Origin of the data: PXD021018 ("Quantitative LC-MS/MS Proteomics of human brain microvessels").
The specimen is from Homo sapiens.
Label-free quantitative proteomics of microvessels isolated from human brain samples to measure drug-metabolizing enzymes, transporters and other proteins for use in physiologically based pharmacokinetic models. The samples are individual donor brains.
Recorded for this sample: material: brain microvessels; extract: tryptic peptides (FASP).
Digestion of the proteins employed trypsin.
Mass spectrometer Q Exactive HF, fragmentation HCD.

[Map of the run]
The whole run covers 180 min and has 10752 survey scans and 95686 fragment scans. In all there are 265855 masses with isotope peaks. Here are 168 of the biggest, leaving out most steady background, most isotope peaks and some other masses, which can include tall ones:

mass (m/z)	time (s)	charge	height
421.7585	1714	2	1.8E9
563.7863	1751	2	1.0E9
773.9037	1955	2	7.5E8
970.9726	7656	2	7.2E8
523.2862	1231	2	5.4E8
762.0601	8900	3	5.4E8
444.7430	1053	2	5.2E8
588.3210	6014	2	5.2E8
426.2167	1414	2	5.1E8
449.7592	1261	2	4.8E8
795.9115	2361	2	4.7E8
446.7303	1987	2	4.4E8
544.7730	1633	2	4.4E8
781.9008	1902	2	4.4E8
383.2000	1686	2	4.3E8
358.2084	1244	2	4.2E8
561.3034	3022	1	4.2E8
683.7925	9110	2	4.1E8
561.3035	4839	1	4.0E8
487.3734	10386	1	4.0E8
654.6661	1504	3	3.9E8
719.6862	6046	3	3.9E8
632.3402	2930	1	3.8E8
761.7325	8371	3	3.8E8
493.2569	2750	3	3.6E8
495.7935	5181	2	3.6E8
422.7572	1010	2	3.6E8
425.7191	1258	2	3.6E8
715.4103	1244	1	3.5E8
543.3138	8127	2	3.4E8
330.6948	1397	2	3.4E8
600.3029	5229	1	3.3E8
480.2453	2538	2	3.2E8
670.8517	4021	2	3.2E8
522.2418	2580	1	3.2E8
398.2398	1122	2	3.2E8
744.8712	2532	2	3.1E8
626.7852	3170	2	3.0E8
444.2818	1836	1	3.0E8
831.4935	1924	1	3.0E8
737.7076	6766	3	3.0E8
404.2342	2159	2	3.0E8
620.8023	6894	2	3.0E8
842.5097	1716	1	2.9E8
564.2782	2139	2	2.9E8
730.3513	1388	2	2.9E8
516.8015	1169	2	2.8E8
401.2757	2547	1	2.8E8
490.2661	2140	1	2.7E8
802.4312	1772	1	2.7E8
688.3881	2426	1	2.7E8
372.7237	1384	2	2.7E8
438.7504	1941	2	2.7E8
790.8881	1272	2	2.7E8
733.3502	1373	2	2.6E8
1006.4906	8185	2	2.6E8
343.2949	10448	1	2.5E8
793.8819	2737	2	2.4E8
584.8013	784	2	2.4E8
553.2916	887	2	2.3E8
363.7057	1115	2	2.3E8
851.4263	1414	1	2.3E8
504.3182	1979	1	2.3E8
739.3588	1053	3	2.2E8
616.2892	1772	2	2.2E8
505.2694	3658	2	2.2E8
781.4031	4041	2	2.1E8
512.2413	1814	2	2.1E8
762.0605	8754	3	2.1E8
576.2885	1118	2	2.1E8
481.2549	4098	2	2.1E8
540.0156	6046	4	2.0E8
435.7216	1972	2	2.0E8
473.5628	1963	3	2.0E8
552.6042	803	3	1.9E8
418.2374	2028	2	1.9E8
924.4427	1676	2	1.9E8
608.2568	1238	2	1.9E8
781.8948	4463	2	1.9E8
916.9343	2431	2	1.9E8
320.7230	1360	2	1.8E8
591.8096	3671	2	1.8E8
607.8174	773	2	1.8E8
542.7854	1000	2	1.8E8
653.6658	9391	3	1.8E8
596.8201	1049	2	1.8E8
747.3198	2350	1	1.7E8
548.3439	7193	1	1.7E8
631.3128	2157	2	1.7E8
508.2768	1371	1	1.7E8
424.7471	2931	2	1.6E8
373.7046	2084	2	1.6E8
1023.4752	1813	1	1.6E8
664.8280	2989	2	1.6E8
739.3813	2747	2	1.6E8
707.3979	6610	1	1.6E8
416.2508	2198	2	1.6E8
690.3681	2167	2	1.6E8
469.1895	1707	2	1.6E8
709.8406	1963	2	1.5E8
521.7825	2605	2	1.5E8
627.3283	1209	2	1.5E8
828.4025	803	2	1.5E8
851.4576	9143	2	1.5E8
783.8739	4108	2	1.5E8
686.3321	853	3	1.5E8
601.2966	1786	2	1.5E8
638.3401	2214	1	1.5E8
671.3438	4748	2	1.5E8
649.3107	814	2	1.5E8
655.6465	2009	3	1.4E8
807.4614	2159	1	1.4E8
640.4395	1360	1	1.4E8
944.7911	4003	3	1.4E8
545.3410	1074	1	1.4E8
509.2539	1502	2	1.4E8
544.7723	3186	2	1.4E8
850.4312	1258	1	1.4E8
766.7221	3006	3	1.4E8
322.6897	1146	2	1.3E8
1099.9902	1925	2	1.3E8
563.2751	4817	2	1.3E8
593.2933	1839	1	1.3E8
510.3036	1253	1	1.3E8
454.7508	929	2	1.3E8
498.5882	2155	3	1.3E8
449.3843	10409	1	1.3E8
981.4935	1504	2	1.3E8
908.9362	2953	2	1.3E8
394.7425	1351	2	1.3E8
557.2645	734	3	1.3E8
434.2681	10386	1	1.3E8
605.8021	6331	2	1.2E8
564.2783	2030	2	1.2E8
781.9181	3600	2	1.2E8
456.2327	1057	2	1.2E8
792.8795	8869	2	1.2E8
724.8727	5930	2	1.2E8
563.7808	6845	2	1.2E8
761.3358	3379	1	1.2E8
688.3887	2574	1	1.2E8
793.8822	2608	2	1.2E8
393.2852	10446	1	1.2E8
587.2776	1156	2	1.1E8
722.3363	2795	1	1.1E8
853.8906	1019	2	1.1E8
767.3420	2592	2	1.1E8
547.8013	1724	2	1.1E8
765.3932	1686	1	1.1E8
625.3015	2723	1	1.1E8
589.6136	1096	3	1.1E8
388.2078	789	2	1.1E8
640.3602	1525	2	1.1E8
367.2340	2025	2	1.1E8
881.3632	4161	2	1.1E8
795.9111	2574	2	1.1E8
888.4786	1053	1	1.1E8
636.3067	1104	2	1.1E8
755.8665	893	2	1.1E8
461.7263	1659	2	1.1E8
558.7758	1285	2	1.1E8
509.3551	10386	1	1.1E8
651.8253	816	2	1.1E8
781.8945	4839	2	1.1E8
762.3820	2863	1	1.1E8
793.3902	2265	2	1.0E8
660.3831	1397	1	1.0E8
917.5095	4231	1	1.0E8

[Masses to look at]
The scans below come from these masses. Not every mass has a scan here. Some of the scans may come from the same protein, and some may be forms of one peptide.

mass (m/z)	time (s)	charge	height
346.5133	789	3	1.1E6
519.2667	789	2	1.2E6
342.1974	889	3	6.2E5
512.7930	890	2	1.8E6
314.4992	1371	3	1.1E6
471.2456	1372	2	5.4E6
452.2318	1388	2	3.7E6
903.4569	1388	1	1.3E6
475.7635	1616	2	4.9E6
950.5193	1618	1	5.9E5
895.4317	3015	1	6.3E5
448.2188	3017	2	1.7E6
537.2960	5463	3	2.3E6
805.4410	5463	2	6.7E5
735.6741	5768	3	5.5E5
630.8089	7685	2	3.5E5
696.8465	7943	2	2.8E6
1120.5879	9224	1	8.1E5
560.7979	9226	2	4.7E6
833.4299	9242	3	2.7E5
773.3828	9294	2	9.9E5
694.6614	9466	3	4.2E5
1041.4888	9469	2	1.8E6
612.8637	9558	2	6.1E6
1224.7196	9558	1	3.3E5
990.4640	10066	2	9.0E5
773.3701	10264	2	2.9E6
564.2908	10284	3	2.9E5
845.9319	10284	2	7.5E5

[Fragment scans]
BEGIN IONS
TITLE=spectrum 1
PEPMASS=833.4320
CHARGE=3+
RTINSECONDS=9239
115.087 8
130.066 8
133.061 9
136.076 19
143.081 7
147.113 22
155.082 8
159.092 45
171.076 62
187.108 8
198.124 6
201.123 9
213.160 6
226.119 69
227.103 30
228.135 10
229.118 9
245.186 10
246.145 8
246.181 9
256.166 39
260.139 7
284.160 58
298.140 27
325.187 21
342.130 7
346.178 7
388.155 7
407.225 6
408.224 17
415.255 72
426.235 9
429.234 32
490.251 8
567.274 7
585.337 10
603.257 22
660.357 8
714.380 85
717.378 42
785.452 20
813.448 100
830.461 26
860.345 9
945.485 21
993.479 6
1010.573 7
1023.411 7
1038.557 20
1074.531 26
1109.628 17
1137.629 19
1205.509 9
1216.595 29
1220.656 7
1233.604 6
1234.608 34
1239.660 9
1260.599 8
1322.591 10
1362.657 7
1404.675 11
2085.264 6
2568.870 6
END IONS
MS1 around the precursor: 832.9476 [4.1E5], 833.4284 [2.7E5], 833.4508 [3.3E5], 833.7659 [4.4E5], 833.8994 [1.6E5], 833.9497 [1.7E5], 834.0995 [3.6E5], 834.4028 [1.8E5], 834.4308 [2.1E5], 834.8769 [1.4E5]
Top candidate: RETVVEVPQVTWEDIGGLEDVK, probability 0.99
Source protein: Transitional endoplasmic reticulum ATPase (VCP, P55072)
Interpreted peaks:
813.448: b7
714.380: b6
159.092: W immonium
717.378: y7
429.234: internal ETVV
1074.531: y10
830.461: y8
147.113: y1
945.485: y9
325.187: internal VPQ
1038.557: b9
785.452: a7
1137.629: b10
1109.628: a10
228.135: internal IGG
585.337: b5
246.181: y2
426.235: internal PQVT
490.251: y4
660.357: y6
1220.656: b11-H2O
407.225: b7++

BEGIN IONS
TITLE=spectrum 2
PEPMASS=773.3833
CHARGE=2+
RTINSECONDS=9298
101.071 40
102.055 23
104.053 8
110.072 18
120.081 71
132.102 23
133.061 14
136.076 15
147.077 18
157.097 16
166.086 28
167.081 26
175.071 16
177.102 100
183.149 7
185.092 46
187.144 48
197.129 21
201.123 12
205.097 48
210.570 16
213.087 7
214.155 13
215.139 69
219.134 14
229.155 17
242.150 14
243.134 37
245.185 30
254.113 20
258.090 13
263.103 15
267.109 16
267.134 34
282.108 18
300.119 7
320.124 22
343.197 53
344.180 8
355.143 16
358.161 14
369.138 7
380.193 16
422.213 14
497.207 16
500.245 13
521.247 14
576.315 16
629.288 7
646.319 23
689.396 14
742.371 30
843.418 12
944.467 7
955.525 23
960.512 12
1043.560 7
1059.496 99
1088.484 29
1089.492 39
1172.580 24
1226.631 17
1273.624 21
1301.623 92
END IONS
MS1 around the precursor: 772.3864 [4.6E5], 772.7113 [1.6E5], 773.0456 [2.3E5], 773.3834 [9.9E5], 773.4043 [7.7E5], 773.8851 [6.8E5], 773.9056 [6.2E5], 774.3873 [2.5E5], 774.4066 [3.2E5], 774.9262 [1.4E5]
Top candidate: GFDPSSPVLHELTF, probability 0.75
Source protein: Syntaxin-binding protein 1 (STXBP1, P61764), if the peptide is right
Interpreted peaks:
177.102: a2
120.081: F immonium
205.097: b2
267.134: y2
166.086: y1
102.055: E immonium
955.525: y8
646.319: y5
320.124: b3
282.108: internal DPS-H2O
110.072: H immonium
1226.631: y11
576.315: internal PVLHE
380.193: internal LHE
689.396: internal PVLHEL
344.180: internal ELT
300.119: internal DPS

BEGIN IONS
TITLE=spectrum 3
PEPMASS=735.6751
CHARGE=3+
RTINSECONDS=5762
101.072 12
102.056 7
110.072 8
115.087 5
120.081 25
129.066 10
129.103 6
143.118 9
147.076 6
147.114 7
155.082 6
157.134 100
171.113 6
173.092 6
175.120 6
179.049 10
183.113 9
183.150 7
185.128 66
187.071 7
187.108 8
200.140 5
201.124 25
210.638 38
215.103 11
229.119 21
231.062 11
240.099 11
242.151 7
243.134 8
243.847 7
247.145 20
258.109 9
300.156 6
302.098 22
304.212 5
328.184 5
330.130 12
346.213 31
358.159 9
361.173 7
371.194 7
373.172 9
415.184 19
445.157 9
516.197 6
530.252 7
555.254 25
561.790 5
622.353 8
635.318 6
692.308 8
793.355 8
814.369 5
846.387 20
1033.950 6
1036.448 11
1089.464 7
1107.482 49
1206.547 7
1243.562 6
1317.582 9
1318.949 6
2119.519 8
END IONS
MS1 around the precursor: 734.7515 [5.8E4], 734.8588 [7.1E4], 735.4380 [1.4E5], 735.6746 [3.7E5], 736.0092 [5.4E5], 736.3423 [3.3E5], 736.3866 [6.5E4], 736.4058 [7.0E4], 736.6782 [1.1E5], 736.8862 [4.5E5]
Top candidate: LADDVDLEQVANETHGHVGAD, probability 0.99
Source protein: Transitional endoplasmic reticulum ATPase (VCP, P55072)
Interpreted peaks:
157.134: a2
185.128: b2
1107.482: y11
201.124: internal DL-CO
555.254: y6
302.098: internal ADD
229.119: internal DL
846.387: y16++
415.184: b4
101.072: Q immonium
330.130: internal DDV
231.062: internal DD
240.099: internal EQ-H2O
215.103: internal DV
1036.448: y10
129.066: internal GA
445.157: internal DDVD
358.159: internal DLE
143.118: internal VA-CO
1317.582: y13-NH3
258.109: internal EQ
243.134: internal LE
187.108: internal DV-CO
793.355: y8
110.072: H immonium
692.308: y7
1206.547: y12
361.173: y4
371.194: internal LEQ
187.071: y2-H2O
102.056: E immonium
1089.464: y11-H2O
300.156: b3
171.113: internal VA

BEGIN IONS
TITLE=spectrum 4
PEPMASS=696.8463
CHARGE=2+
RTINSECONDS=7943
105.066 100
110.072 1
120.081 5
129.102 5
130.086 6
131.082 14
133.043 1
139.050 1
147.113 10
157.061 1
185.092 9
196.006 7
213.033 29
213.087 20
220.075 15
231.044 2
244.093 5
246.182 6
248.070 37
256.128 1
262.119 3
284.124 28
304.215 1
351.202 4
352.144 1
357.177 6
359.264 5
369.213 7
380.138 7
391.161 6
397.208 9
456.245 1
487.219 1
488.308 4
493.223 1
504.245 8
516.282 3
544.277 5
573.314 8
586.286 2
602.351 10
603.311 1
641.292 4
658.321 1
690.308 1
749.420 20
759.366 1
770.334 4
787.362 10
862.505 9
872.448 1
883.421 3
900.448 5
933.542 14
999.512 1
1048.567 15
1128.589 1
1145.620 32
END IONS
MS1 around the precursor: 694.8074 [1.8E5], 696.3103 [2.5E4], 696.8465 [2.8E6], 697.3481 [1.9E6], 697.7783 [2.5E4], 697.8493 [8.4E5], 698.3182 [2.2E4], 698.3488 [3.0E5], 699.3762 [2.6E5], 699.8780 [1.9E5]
Top candidate: SC(+57.02)PDALFNELVK, probability 0.99
Source protein: Syntaxin-binding protein 1 (STXBP1, P61764)
Interpreted peaks:
248.070: b2
1145.620: y10
284.124: internal PDA
749.420: y6
220.075: a2
1048.567: y9
933.542: y8
147.113: y1
602.351: y5
862.505: y7
397.208: internal PDAL
504.245: internal LFNE
573.314: y10++
246.182: y2
357.177: internal NEL
130.086: y1-NH3
391.161: internal FNE
120.081: F immonium
544.277: internal PDALF
129.102: y1-H2O
359.264: y3
488.308: y4
658.321: internal PDALFN
133.043: C(cam) immonium
456.245: internal NELV
1128.589: y10-NH3

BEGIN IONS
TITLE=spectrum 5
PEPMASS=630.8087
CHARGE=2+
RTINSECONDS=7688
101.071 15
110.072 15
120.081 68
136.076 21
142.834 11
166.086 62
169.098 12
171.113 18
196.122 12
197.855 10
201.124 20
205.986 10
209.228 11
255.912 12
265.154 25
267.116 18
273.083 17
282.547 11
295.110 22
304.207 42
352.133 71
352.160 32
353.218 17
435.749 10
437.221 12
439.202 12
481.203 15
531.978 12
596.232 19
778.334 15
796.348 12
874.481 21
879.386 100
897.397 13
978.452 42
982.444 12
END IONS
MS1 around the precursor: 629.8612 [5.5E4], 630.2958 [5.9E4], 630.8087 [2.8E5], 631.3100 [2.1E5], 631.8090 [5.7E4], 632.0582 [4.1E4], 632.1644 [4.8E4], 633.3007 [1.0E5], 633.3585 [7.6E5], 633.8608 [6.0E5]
Top candidate: DVHEDSLTVVF, probability 0.99
Source protein: RNA-binding protein FXR1 (FXR1, P51114)
Interpreted peaks:
879.386: b8-H2O
120.081: F immonium
166.086: y1
978.452: b9-H2O
352.160: b3
265.154: y2
201.124: internal SL
596.232: b5
110.072: H immonium
778.334: b7-H2O
481.203: b4
897.397: b8
796.348: b7

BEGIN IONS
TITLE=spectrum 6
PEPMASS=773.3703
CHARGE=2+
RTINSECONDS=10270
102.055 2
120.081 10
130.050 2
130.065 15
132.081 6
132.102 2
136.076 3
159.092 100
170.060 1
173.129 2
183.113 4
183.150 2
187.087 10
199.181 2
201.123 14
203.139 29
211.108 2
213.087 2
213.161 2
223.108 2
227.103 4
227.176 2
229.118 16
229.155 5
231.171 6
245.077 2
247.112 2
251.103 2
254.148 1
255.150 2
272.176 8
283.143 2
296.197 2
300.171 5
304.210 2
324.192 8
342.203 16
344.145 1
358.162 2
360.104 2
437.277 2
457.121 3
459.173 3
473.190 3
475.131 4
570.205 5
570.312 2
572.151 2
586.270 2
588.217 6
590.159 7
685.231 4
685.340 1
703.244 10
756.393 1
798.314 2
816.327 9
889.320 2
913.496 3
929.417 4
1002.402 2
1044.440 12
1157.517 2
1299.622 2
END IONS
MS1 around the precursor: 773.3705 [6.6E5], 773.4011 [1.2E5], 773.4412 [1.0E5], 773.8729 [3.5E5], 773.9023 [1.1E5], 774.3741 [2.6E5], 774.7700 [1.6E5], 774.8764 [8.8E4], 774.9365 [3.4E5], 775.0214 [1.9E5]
Top candidate: EVLLDEDDDLWIA, probability 0.99
Source protein: Syntaxin-binding protein 1 (STXBP1, P61764)
Interpreted peaks:
159.092: W immonium
203.139: y2
229.118: b2
342.203: b3
201.123: a2
1044.440: b9
272.176: internal LW-CO
324.192: b3-H2O
300.171: internal LW
475.131: internal DEDD
929.417: b8
473.190: internal LDED
459.173: internal DDDL
199.181: internal LL-CO
358.162: internal LDE
227.176: internal LL
211.108: b2-H2O
437.277: b4-H2O
570.312: b5
245.077: internal DE
1157.517: b10
213.161: internal VL
1299.622: y11-H2O
102.055: a1
360.104: internal DED
344.145: internal DDL

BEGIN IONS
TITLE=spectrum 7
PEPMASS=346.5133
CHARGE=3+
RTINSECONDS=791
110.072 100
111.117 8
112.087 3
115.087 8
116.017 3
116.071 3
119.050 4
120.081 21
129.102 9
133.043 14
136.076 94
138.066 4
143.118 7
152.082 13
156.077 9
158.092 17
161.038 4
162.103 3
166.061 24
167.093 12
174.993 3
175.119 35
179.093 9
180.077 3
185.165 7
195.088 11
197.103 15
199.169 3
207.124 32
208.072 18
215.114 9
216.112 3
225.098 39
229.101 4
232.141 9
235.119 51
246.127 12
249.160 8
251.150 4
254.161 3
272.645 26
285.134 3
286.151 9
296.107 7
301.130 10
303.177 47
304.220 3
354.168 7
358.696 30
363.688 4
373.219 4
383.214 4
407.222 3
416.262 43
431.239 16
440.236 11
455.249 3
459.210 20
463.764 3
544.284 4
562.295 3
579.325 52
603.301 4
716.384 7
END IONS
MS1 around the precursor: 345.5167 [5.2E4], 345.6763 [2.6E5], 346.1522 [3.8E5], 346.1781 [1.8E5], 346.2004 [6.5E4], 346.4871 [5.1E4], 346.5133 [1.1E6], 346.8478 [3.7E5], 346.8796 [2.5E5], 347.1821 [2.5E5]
Top candidate: SHPHYLAGR, probability 0.99
Source protein: Cytosolic non-specific dipeptidase (CNDP2, Q96KP4)
Interpreted peaks:
110.072: H immonium
136.076: Y immonium
579.325: y5
235.119: internal HP
303.177: y3
416.262: y4
225.098: b2
175.119: y1
207.124: internal HP-CO
358.696: y6++
459.210: b4
158.092: y1-NH3
197.103: a2
301.130: internal HY
232.141: y2
215.114: y2-NH3
286.151: y3-NH3
716.384: y6
407.222: y7++
112.087: R-NH3 immonium
562.295: y5-NH3

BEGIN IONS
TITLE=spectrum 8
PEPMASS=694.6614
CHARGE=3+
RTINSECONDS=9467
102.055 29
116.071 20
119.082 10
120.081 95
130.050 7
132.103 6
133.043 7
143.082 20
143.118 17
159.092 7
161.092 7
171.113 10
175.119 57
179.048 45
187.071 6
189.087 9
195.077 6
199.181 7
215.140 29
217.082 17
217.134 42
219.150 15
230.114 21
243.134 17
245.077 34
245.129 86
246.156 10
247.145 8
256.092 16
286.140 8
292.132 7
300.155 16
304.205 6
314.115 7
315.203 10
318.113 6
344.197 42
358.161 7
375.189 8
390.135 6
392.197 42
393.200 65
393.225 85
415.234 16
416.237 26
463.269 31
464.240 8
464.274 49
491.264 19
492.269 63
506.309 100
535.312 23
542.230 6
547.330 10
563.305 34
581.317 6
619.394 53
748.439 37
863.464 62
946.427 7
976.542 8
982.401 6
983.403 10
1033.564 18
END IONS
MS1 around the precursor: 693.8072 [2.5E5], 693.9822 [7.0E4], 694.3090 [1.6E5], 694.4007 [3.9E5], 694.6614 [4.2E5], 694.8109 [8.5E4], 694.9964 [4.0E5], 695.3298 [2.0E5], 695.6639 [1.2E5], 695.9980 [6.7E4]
Top candidate: LEGMEESGSEGLDELIFAR, probability 0.99
Source protein: Cytosolic non-specific dipeptidase (CNDP2, Q96KP4)
Interpreted peaks:
506.309: y4
120.081: F immonium
393.225: y3
863.464: y7
175.119: y1
619.394: y5
748.439: y6
215.140: a2
102.055: E immonium
1033.564: y9
243.134: b2
300.155: b3
246.156: y2
976.542: y8
286.140: internal GLD
358.161: internal LDE
542.230: b5-H2O
318.113: internal EGM
390.135: internal MEE

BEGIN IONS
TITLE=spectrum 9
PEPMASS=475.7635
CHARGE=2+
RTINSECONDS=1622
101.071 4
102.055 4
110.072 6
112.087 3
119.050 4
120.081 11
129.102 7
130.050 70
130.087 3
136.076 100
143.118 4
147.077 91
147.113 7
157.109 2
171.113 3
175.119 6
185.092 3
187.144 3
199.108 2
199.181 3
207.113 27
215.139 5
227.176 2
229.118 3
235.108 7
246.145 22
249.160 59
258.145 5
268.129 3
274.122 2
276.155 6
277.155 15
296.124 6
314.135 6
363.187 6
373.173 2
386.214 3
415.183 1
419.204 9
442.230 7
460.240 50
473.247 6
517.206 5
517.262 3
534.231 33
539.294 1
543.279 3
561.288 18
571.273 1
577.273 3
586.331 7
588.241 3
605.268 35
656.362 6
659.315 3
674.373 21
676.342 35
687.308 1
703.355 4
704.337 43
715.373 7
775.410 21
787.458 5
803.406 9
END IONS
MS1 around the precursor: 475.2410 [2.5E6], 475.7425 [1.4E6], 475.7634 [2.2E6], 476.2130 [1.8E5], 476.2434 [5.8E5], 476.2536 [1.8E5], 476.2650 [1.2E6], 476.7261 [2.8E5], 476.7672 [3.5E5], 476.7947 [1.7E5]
Top candidate: YLITPSEK, probability 0.99
Source protein: Syntaxin-binding protein 1 (STXBP1, P61764)
Interpreted peaks:
136.076: Y immonium
249.160: a2
460.240: y4
674.373: y6
561.288: y5
277.155: b2
147.113: y1
442.230: y4-H2O
129.102: y1-H2O
276.155: y2
363.187: y3
314.135: internal PSE
656.362: y6-H2O
296.124: internal PSE-H2O
787.458: y7
258.145: y2-H2O
102.055: E immonium
543.279: y5-H2O
130.087: y1-NH3
415.183: internal TPSE

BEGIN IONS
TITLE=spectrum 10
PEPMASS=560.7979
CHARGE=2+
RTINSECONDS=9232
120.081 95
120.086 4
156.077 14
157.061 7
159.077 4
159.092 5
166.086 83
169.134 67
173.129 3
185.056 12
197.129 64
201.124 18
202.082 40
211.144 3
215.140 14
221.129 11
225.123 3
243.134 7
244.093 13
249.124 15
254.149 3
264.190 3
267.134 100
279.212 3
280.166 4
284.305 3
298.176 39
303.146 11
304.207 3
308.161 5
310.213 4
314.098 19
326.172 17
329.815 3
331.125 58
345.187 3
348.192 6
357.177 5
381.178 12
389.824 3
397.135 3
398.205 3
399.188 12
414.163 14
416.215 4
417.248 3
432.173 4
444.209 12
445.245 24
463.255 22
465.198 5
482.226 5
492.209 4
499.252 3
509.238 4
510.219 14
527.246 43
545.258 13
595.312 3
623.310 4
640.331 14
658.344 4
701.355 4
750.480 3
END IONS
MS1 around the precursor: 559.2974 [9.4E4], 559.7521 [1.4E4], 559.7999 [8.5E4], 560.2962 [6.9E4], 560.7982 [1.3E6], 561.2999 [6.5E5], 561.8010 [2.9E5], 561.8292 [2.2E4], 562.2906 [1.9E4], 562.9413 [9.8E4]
Top candidate: EGGSIPVTLTF, probability 0.99
Source protein: Cytosolic non-specific dipeptidase (CNDP2, Q96KP4)
Interpreted peaks:
267.134: y2
120.081: F immonium
166.086: y1
169.134: internal PV-CO
197.129: internal PV
331.125: b4
202.082: internal GGS
298.176: internal SIP
463.255: y4-H2O
201.124: internal SI
249.124: y2-H2O
640.331: b7
215.140: internal TL
244.093: b3
444.209: b5
310.213: internal IPV
280.166: internal SIP-H2O
159.077: a2
416.215: a5
211.144: internal IP
173.129: internal SI-CO

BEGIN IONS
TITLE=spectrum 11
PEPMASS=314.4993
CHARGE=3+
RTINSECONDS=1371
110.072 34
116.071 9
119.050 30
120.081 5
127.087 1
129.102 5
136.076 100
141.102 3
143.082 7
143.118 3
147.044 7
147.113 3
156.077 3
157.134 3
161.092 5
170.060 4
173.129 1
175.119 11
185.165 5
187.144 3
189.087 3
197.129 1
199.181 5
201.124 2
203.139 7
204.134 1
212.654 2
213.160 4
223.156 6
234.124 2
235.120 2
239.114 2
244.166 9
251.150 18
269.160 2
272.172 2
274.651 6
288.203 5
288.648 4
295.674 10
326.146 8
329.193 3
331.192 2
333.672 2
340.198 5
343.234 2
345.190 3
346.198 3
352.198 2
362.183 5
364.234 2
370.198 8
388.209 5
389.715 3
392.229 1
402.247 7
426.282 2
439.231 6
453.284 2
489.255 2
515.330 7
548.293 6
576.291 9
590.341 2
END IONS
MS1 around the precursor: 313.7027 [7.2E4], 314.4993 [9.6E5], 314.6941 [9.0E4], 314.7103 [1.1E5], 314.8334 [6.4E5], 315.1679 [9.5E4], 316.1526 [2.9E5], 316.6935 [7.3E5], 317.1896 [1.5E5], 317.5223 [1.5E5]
Top candidate: YSTHLHLA, probability 0.90
Source protein: Syntaxin-binding protein 1 (STXBP1, P61764) (or a close relative)
Interpreted peaks:
136.076: Y immonium
110.072: H immonium
295.674: y5++
326.146: internal STH
203.139: y2
439.231: internal STHL
388.209: internal HLH
340.198: y3
389.715: y7++
346.198: y6++
453.284: y4
352.198: internal THL
364.234: internal LHL
590.341: y5
489.255: internal THLH

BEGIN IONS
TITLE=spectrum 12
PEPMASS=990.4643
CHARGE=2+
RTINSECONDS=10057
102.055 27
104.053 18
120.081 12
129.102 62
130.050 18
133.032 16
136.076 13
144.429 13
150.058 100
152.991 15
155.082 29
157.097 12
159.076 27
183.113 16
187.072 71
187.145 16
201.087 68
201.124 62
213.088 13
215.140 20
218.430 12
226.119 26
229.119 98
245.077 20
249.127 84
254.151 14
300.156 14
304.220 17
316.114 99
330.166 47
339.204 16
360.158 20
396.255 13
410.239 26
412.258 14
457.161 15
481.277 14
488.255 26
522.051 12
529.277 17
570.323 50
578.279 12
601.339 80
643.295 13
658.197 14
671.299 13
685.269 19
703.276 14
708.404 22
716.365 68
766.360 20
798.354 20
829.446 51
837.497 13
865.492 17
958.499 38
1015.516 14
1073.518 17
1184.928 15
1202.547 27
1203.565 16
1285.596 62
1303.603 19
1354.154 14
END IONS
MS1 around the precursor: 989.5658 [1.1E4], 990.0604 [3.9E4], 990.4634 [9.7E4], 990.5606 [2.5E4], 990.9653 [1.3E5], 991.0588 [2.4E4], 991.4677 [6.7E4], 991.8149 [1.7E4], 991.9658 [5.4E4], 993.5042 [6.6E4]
Top candidate: KMDLIDLEDETIDAEVM, probability 0.99
Source protein: Transitional endoplasmic reticulum ATPase (VCP, P55072)
Interpreted peaks:
150.058: y1
316.114: internal DAE
249.127: y2
601.339: b5
716.365: b6
1285.596: b11-H2O
829.446: b7
330.166: internal TID
958.499: b8
102.055: E immonium
488.255: b4
360.158: y3-H2O
766.360: b13++
1303.603: b11
104.053: M immonium
1073.518: b9
300.156: internal IDA

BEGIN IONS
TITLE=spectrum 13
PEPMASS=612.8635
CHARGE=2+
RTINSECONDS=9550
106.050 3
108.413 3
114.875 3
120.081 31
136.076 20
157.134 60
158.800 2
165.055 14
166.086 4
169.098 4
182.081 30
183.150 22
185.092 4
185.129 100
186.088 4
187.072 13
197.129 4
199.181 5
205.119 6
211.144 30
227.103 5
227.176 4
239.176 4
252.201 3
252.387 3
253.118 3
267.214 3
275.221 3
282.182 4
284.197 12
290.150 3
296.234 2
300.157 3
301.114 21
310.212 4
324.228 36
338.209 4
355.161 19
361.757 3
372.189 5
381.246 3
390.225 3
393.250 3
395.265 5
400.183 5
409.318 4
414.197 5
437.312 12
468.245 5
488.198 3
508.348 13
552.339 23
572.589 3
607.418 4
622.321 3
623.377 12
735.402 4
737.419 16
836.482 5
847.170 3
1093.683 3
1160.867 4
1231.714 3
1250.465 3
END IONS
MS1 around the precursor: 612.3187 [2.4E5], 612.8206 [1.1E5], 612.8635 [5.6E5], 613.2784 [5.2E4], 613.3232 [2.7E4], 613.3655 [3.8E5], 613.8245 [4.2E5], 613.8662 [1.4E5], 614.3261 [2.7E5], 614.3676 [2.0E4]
Top candidate: AIVPILLDANVS, probability 0.99
Source protein: Syntaxin-binding protein 1 (STXBP1, P61764)
Interpreted peaks:
185.129: b2
157.134: a2
324.228: internal PIL
552.339: internal PILLD
301.114: internal DAN
623.377: internal PILLDA
284.197: b3
437.312: internal PILL
205.119: y2
414.197: internal LDAN
372.189: y4-H2O
400.183: internal DANV
310.212: internal IVP
607.418: b6
106.050: y1
488.198: y5-NH3
300.157: internal LDA
381.246: b4

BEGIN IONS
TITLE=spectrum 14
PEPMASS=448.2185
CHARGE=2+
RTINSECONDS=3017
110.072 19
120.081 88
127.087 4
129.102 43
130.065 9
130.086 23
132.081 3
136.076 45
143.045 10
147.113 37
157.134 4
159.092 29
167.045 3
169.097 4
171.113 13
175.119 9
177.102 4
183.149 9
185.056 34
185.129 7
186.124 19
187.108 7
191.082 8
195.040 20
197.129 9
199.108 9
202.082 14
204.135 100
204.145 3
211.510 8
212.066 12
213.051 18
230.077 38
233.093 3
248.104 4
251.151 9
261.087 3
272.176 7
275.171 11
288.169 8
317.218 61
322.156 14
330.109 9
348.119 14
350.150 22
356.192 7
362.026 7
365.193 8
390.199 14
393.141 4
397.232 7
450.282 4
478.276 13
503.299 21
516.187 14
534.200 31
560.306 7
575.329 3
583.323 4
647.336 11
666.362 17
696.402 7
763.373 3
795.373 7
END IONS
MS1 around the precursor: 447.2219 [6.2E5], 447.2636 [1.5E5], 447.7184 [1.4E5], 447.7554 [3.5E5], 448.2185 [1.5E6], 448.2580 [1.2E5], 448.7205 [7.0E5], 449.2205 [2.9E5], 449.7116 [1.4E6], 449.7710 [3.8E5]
Top candidate: DNYWLGK, probability 0.99
Source protein: Cytosolic non-specific dipeptidase (CNDP2, Q96KP4)
Interpreted peaks:
204.135: y2
317.218: y3
136.076: Y immonium
129.102: y1-H2O
230.077: b2
147.113: y1
159.092: W immonium
130.086: y1-NH3
350.150: internal YW
503.299: y4
186.124: y2-H2O
213.051: b2-NH3
666.362: y5
322.156: internal YW-CO
202.082: a2
171.113: internal LG
212.066: b2-H2O
187.108: y2-NH3
393.141: b3
763.373: y6-NH3

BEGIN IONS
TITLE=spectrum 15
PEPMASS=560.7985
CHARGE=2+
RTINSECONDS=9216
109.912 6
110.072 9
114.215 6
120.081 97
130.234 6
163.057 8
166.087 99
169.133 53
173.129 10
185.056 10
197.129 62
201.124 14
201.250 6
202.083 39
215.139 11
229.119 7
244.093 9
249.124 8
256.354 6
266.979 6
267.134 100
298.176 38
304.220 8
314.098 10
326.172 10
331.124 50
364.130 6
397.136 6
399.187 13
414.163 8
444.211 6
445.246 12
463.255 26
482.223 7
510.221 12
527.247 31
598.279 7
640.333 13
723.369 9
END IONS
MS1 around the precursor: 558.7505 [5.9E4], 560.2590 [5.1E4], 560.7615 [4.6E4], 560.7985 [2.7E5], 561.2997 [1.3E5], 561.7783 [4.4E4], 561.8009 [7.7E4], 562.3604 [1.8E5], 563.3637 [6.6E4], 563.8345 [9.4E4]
Same precursor as scan 10 and at about the same time. Shared peaks include scan 10's b3, b4, b5, b7, y1 and y2.
Top candidate: EGGSIPVTLTF, probability 0.99
Source protein: Cytosolic non-specific dipeptidase (CNDP2, Q96KP4)
Interpreted peaks:
267.134: y2
166.087: y1
120.081: F immonium
197.129: internal PV
169.133: internal PV-CO
331.124: b4
202.083: internal GGS
298.176: internal SIP
463.255: y4-H2O
201.124: internal SI
640.333: b7
215.139: internal TL
173.129: internal SI-CO
244.093: b3
723.369: b8-H2O
249.124: y2-H2O
444.211: b5

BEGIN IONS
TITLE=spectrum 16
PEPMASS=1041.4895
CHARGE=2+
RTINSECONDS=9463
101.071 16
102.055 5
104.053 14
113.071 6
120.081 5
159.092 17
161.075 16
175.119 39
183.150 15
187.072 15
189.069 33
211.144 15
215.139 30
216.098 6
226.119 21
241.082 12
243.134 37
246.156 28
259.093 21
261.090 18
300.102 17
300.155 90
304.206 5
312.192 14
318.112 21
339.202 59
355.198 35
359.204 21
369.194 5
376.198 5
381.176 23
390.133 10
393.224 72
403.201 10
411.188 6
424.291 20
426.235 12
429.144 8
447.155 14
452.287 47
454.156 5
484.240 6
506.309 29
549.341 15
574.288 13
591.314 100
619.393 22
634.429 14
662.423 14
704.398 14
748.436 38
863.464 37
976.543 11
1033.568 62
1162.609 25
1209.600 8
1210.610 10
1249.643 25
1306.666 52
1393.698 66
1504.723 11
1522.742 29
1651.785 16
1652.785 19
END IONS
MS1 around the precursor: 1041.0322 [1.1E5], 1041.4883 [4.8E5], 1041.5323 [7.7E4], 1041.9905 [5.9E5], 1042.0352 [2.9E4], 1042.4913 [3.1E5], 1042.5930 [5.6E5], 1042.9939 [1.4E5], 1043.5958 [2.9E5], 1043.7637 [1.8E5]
Same neutral mass as scan 8, in a different charge state and at about the same time. The peaks in common include scan 8's y2, y3, y4, y5, y6, y7, y8 and y9.
Top candidate: LEGMEESGSEGLDELIFAR, probability 0.99
Source protein: Cytosolic non-specific dipeptidase (CNDP2, Q96KP4)
Interpreted peaks:
300.155: b3
393.224: y3
1393.698: y13
1033.568: y9
1306.666: y12
175.119: y1
748.436: y6
243.134: b2
863.464: y7
189.069: internal GM
215.139: a2
1522.742: y14
506.309: y4
246.156: y2
1249.643: y11
1162.609: y10
619.393: y5
318.112: internal EGM
259.093: internal EE
1652.785: y15 isotope
261.090: internal ME
300.102: internal EGM-H2O
161.075: internal GM-CO
1651.785: y15
187.072: internal EG
447.155: internal EGME
104.053: M immonium
241.082: internal EE-H2O
976.543: y8
1504.723: y14-H2O
390.133: internal MEE
102.055: E immonium
376.198: y3-NH3
120.081: F immonium

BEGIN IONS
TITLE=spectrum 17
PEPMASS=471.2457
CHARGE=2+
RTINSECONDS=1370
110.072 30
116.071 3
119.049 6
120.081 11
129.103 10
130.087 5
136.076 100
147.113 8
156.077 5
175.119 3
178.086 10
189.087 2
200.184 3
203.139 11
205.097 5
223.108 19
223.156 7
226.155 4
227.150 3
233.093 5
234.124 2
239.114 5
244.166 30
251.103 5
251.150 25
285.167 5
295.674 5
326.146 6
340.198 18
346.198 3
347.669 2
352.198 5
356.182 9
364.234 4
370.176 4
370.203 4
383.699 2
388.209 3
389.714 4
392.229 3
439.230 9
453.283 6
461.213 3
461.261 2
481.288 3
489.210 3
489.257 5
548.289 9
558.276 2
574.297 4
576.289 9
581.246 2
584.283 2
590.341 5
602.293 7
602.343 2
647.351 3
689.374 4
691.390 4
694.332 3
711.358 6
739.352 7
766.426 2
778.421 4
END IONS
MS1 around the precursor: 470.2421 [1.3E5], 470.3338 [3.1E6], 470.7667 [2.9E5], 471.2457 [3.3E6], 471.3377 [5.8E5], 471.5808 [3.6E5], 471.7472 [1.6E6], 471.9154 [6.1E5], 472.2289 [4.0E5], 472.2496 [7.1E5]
Same neutral mass as scan 11, in a different charge state and at about the same time. Recurring here: scan 11's y2, y3, y4, y5, y5++, y6++ and y7++.
Top candidate: YSTHLHLA, probability 0.99
Source protein: Syntaxin-binding protein 1 (STXBP1, P61764) (or a close relative)
Interpreted peaks:
136.076: Y immonium
110.072: H immonium
251.150: internal HL
223.108: a2
340.198: y3
203.139: y2
439.230: internal STHL
602.293: b5
223.156: internal HL-CO
739.352: b6
711.358: a6
453.283: y4
326.146: internal STH
352.198: internal THL
239.114: internal TH
489.257: internal THLH
295.674: y5++
233.093: b2-H2O
251.103: b2
590.341: y5
778.421: y7
364.234: internal LHL
574.297: a5
389.714: y7++
370.176: b6++
691.390: y6
489.210: b4
388.209: internal HLH
346.198: y6++
461.213: a4
189.087: internal ST
584.283: b5-H2O

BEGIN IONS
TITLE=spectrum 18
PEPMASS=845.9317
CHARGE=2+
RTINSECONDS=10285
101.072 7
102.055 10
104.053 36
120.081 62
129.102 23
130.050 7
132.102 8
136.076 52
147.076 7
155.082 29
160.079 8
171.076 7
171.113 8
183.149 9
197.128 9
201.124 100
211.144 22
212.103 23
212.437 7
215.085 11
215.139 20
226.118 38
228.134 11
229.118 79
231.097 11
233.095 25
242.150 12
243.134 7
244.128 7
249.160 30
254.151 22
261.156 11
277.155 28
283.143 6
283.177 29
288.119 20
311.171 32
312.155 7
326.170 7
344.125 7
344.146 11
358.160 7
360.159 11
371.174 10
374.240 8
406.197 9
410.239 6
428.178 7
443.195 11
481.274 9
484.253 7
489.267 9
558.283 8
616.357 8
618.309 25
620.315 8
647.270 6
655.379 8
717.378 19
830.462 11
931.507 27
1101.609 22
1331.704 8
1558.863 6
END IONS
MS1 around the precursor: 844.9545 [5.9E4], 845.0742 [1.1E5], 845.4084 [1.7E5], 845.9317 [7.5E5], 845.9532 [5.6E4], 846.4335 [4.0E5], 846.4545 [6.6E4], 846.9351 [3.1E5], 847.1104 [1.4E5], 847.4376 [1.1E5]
Top candidate: DIMTEGITIVEDINK, probability 0.99
Source protein: Syntaxin-binding protein 1 (STXBP1, P61764)
Interpreted peaks:
201.124: a2
229.118: b2
104.053: M immonium
931.507: y8
618.309: y5
129.102: y1-H2O
1101.609: y10
288.119: internal TEG
717.378: y6
261.156: y2
360.159: b3
344.146: internal VED
443.195: b4-H2O
830.462: y7
102.055: E immonium
489.267: y4
1331.704: y12
374.240: y3
244.128: y2-NH3
358.160: internal EDI
647.270: b6

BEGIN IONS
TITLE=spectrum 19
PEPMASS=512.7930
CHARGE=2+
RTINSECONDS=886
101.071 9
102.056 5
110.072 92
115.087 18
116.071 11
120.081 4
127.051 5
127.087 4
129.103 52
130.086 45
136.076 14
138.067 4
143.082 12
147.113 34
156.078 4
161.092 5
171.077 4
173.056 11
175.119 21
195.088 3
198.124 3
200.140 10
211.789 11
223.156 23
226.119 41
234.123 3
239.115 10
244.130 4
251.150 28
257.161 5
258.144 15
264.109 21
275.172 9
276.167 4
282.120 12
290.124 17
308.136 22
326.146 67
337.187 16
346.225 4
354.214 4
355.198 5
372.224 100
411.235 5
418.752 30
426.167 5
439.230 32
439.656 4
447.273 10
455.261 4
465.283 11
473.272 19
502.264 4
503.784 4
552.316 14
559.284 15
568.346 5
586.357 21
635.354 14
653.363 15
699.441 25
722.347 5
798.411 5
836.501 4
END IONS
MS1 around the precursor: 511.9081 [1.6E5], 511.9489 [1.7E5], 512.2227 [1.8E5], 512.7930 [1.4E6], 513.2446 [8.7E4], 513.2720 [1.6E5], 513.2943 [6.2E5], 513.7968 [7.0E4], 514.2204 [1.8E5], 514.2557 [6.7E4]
Top candidate: STHILTPQK, probability 0.99
Source protein: Syntaxin-binding protein 1 (STXBP1, P61764)
Interpreted peaks:
372.224: y3
110.072: H immonium
326.146: b3
129.103: y1-H2O
130.086: y1-NH3
226.119: internal PQ
147.113: y1
439.230: b4
418.752: y7++
251.150: internal HI
699.441: y6
223.156: internal HI-CO
308.136: b3-H2O
586.357: y5
473.272: y4
258.144: y2-NH3
653.363: b6
552.316: b5
635.354: b6-H2O
465.283: internal THIL
239.115: internal TH
101.071: Q immonium
275.172: y2
411.235: a4
257.161: y2-H2O
161.092: a2
568.346: y5-H2O
355.198: y3-NH3
836.501: y7
354.214: y3-H2O
503.784: precursor-H2O++
171.077: b2-H2O
455.261: y4-H2O
198.124: internal PQ-CO

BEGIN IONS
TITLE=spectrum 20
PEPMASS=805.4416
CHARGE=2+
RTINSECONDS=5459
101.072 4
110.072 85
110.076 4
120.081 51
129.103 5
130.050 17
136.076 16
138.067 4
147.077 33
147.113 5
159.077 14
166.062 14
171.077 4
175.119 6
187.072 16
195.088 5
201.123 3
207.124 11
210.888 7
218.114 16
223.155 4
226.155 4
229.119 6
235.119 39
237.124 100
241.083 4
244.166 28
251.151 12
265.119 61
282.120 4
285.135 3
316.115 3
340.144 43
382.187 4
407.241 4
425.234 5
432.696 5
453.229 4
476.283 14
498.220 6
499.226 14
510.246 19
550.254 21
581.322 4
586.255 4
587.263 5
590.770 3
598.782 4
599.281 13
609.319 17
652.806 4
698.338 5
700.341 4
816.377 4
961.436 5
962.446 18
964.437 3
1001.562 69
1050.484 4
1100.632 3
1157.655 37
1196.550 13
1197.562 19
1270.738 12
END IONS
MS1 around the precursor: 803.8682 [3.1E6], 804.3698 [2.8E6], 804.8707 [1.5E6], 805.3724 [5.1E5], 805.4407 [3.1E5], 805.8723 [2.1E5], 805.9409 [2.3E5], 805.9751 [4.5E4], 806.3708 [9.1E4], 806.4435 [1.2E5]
Top candidate: MAHLGVPIVTDSTLR, probability 0.85
Source protein: Syntaxin-binding protein 1 (STXBP1, P61764)
Interpreted peaks:
110.072: H immonium
1001.562: y9
340.144: b3
1157.655: y11
510.246: b5
609.319: b6
476.283: y4
1270.738: y12
175.119: y1
425.234: a4
407.241: internal HLGV
453.229: b4
581.322: a6
1100.632: y10

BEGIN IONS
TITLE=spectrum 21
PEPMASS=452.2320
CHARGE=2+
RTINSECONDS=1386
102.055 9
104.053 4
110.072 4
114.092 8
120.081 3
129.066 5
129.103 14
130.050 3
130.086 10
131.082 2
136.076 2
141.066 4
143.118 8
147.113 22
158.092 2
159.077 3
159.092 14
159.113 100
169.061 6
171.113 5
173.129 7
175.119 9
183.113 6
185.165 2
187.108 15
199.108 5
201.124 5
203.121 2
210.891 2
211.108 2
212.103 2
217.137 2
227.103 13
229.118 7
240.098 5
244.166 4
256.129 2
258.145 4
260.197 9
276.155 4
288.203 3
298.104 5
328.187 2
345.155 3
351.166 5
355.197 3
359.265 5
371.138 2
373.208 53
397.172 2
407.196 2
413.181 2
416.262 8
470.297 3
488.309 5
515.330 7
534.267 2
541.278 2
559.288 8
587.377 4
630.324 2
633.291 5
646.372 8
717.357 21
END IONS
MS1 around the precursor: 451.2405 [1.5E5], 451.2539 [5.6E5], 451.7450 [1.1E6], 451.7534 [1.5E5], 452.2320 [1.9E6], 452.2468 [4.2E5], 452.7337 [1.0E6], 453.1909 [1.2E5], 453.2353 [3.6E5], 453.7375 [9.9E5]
Top candidate: SVSAWPEK, probability 0.99
Source protein: Cytosolic non-specific dipeptidase (CNDP2, Q96KP4)
Interpreted peaks:
159.113: a2
373.208: y3
147.113: y1
717.357: y6
187.108: b2
159.092: W immonium
129.103: y1-H2O
227.103: internal PE
130.086: y1-NH3
102.055: E immonium
559.288: y4
199.108: internal PE-CO
258.145: y2-H2O
276.155: y2
141.066: internal SA-H2O
159.077: internal SA
355.197: y3-H2O
345.155: internal SAW
131.082: internal SA-CO
413.181: internal WPE
630.324: y5
256.129: b3-H2O
541.278: y4-H2O

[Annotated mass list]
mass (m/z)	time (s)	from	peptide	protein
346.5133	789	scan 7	SHPHYLAGR	CNDP2
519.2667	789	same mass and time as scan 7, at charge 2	SHPHYLAGR	CNDP2
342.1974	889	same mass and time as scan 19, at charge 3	STHILTPQK	STXBP1
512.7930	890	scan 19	STHILTPQK	STXBP1
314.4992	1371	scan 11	YSTHLHLA	STXBP1 (or a close relative)
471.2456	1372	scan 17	YSTHLHLA	STXBP1 (or a close relative)
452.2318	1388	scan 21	SVSAWPEK	CNDP2
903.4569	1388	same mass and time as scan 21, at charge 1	SVSAWPEK	CNDP2
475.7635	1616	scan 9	YLITPSEK	STXBP1
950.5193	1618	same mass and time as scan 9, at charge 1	YLITPSEK	STXBP1
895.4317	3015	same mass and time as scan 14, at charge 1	DNYWLGK	CNDP2
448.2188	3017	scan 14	DNYWLGK	CNDP2
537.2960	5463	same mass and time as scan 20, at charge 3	MAHLGVPIVTDSTLR	STXBP1
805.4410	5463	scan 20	MAHLGVPIVTDSTLR	STXBP1
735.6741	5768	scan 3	LADDVDLEQVANETHGHVGAD	VCP
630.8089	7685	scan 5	DVHEDSLTVVF	FXR1
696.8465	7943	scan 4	SC(+57.02)PDALFNELVK	STXBP1
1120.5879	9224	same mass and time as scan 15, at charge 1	EGGSIPVTLTF	CNDP2
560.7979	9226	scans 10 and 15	EGGSIPVTLTF	CNDP2
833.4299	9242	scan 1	RETVVEVPQVTWEDIGGLEDVK	VCP
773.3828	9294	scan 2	GFDPSSPVLHELTF (uncertain)	STXBP1, if the peptide is right
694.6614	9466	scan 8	LEGMEESGSEGLDELIFAR	CNDP2
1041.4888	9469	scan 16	LEGMEESGSEGLDELIFAR	CNDP2
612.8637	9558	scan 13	AIVPILLDANVS	STXBP1
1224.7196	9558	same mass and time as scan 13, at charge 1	AIVPILLDANVS	STXBP1
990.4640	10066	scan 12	KMDLIDLEDETIDAEVM	VCP
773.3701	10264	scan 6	EVLLDEDDDLWIA	STXBP1
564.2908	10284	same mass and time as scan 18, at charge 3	DIMTEGITIVEDINK	STXBP1
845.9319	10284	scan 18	DIMTEGITIVEDINK	STXBP1

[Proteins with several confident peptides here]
- Scans 1, 3 and 12: 3 peptides of Transitional endoplasmic reticulum ATPase (VCP, P55072). These scans cover residues 390-410, 426-442 and 465-486 of its 806 residues.
- Scans 4, 6, 9, 11, 13, 17, 18, 19 and 20: 8 peptides of Syntaxin-binding protein 1 (STXBP1, P61764). These scans cover residues 49-63, 75-82, 109-120, 278-290, 344-351, 389-400, 443-457 and 569-577 of its 594 residues. 1 of the peptides could also come from a close relative. Scan 2 may belong here too.
- Scans 7, 8, 10, 14, 15, 16 and 21: 5 peptides of Cytosolic non-specific dipeptidase (CNDP2, Q96KP4). These scans cover residues 30-37, 162-180, 195-201, 390-398 and 414-424 of its 475 residues.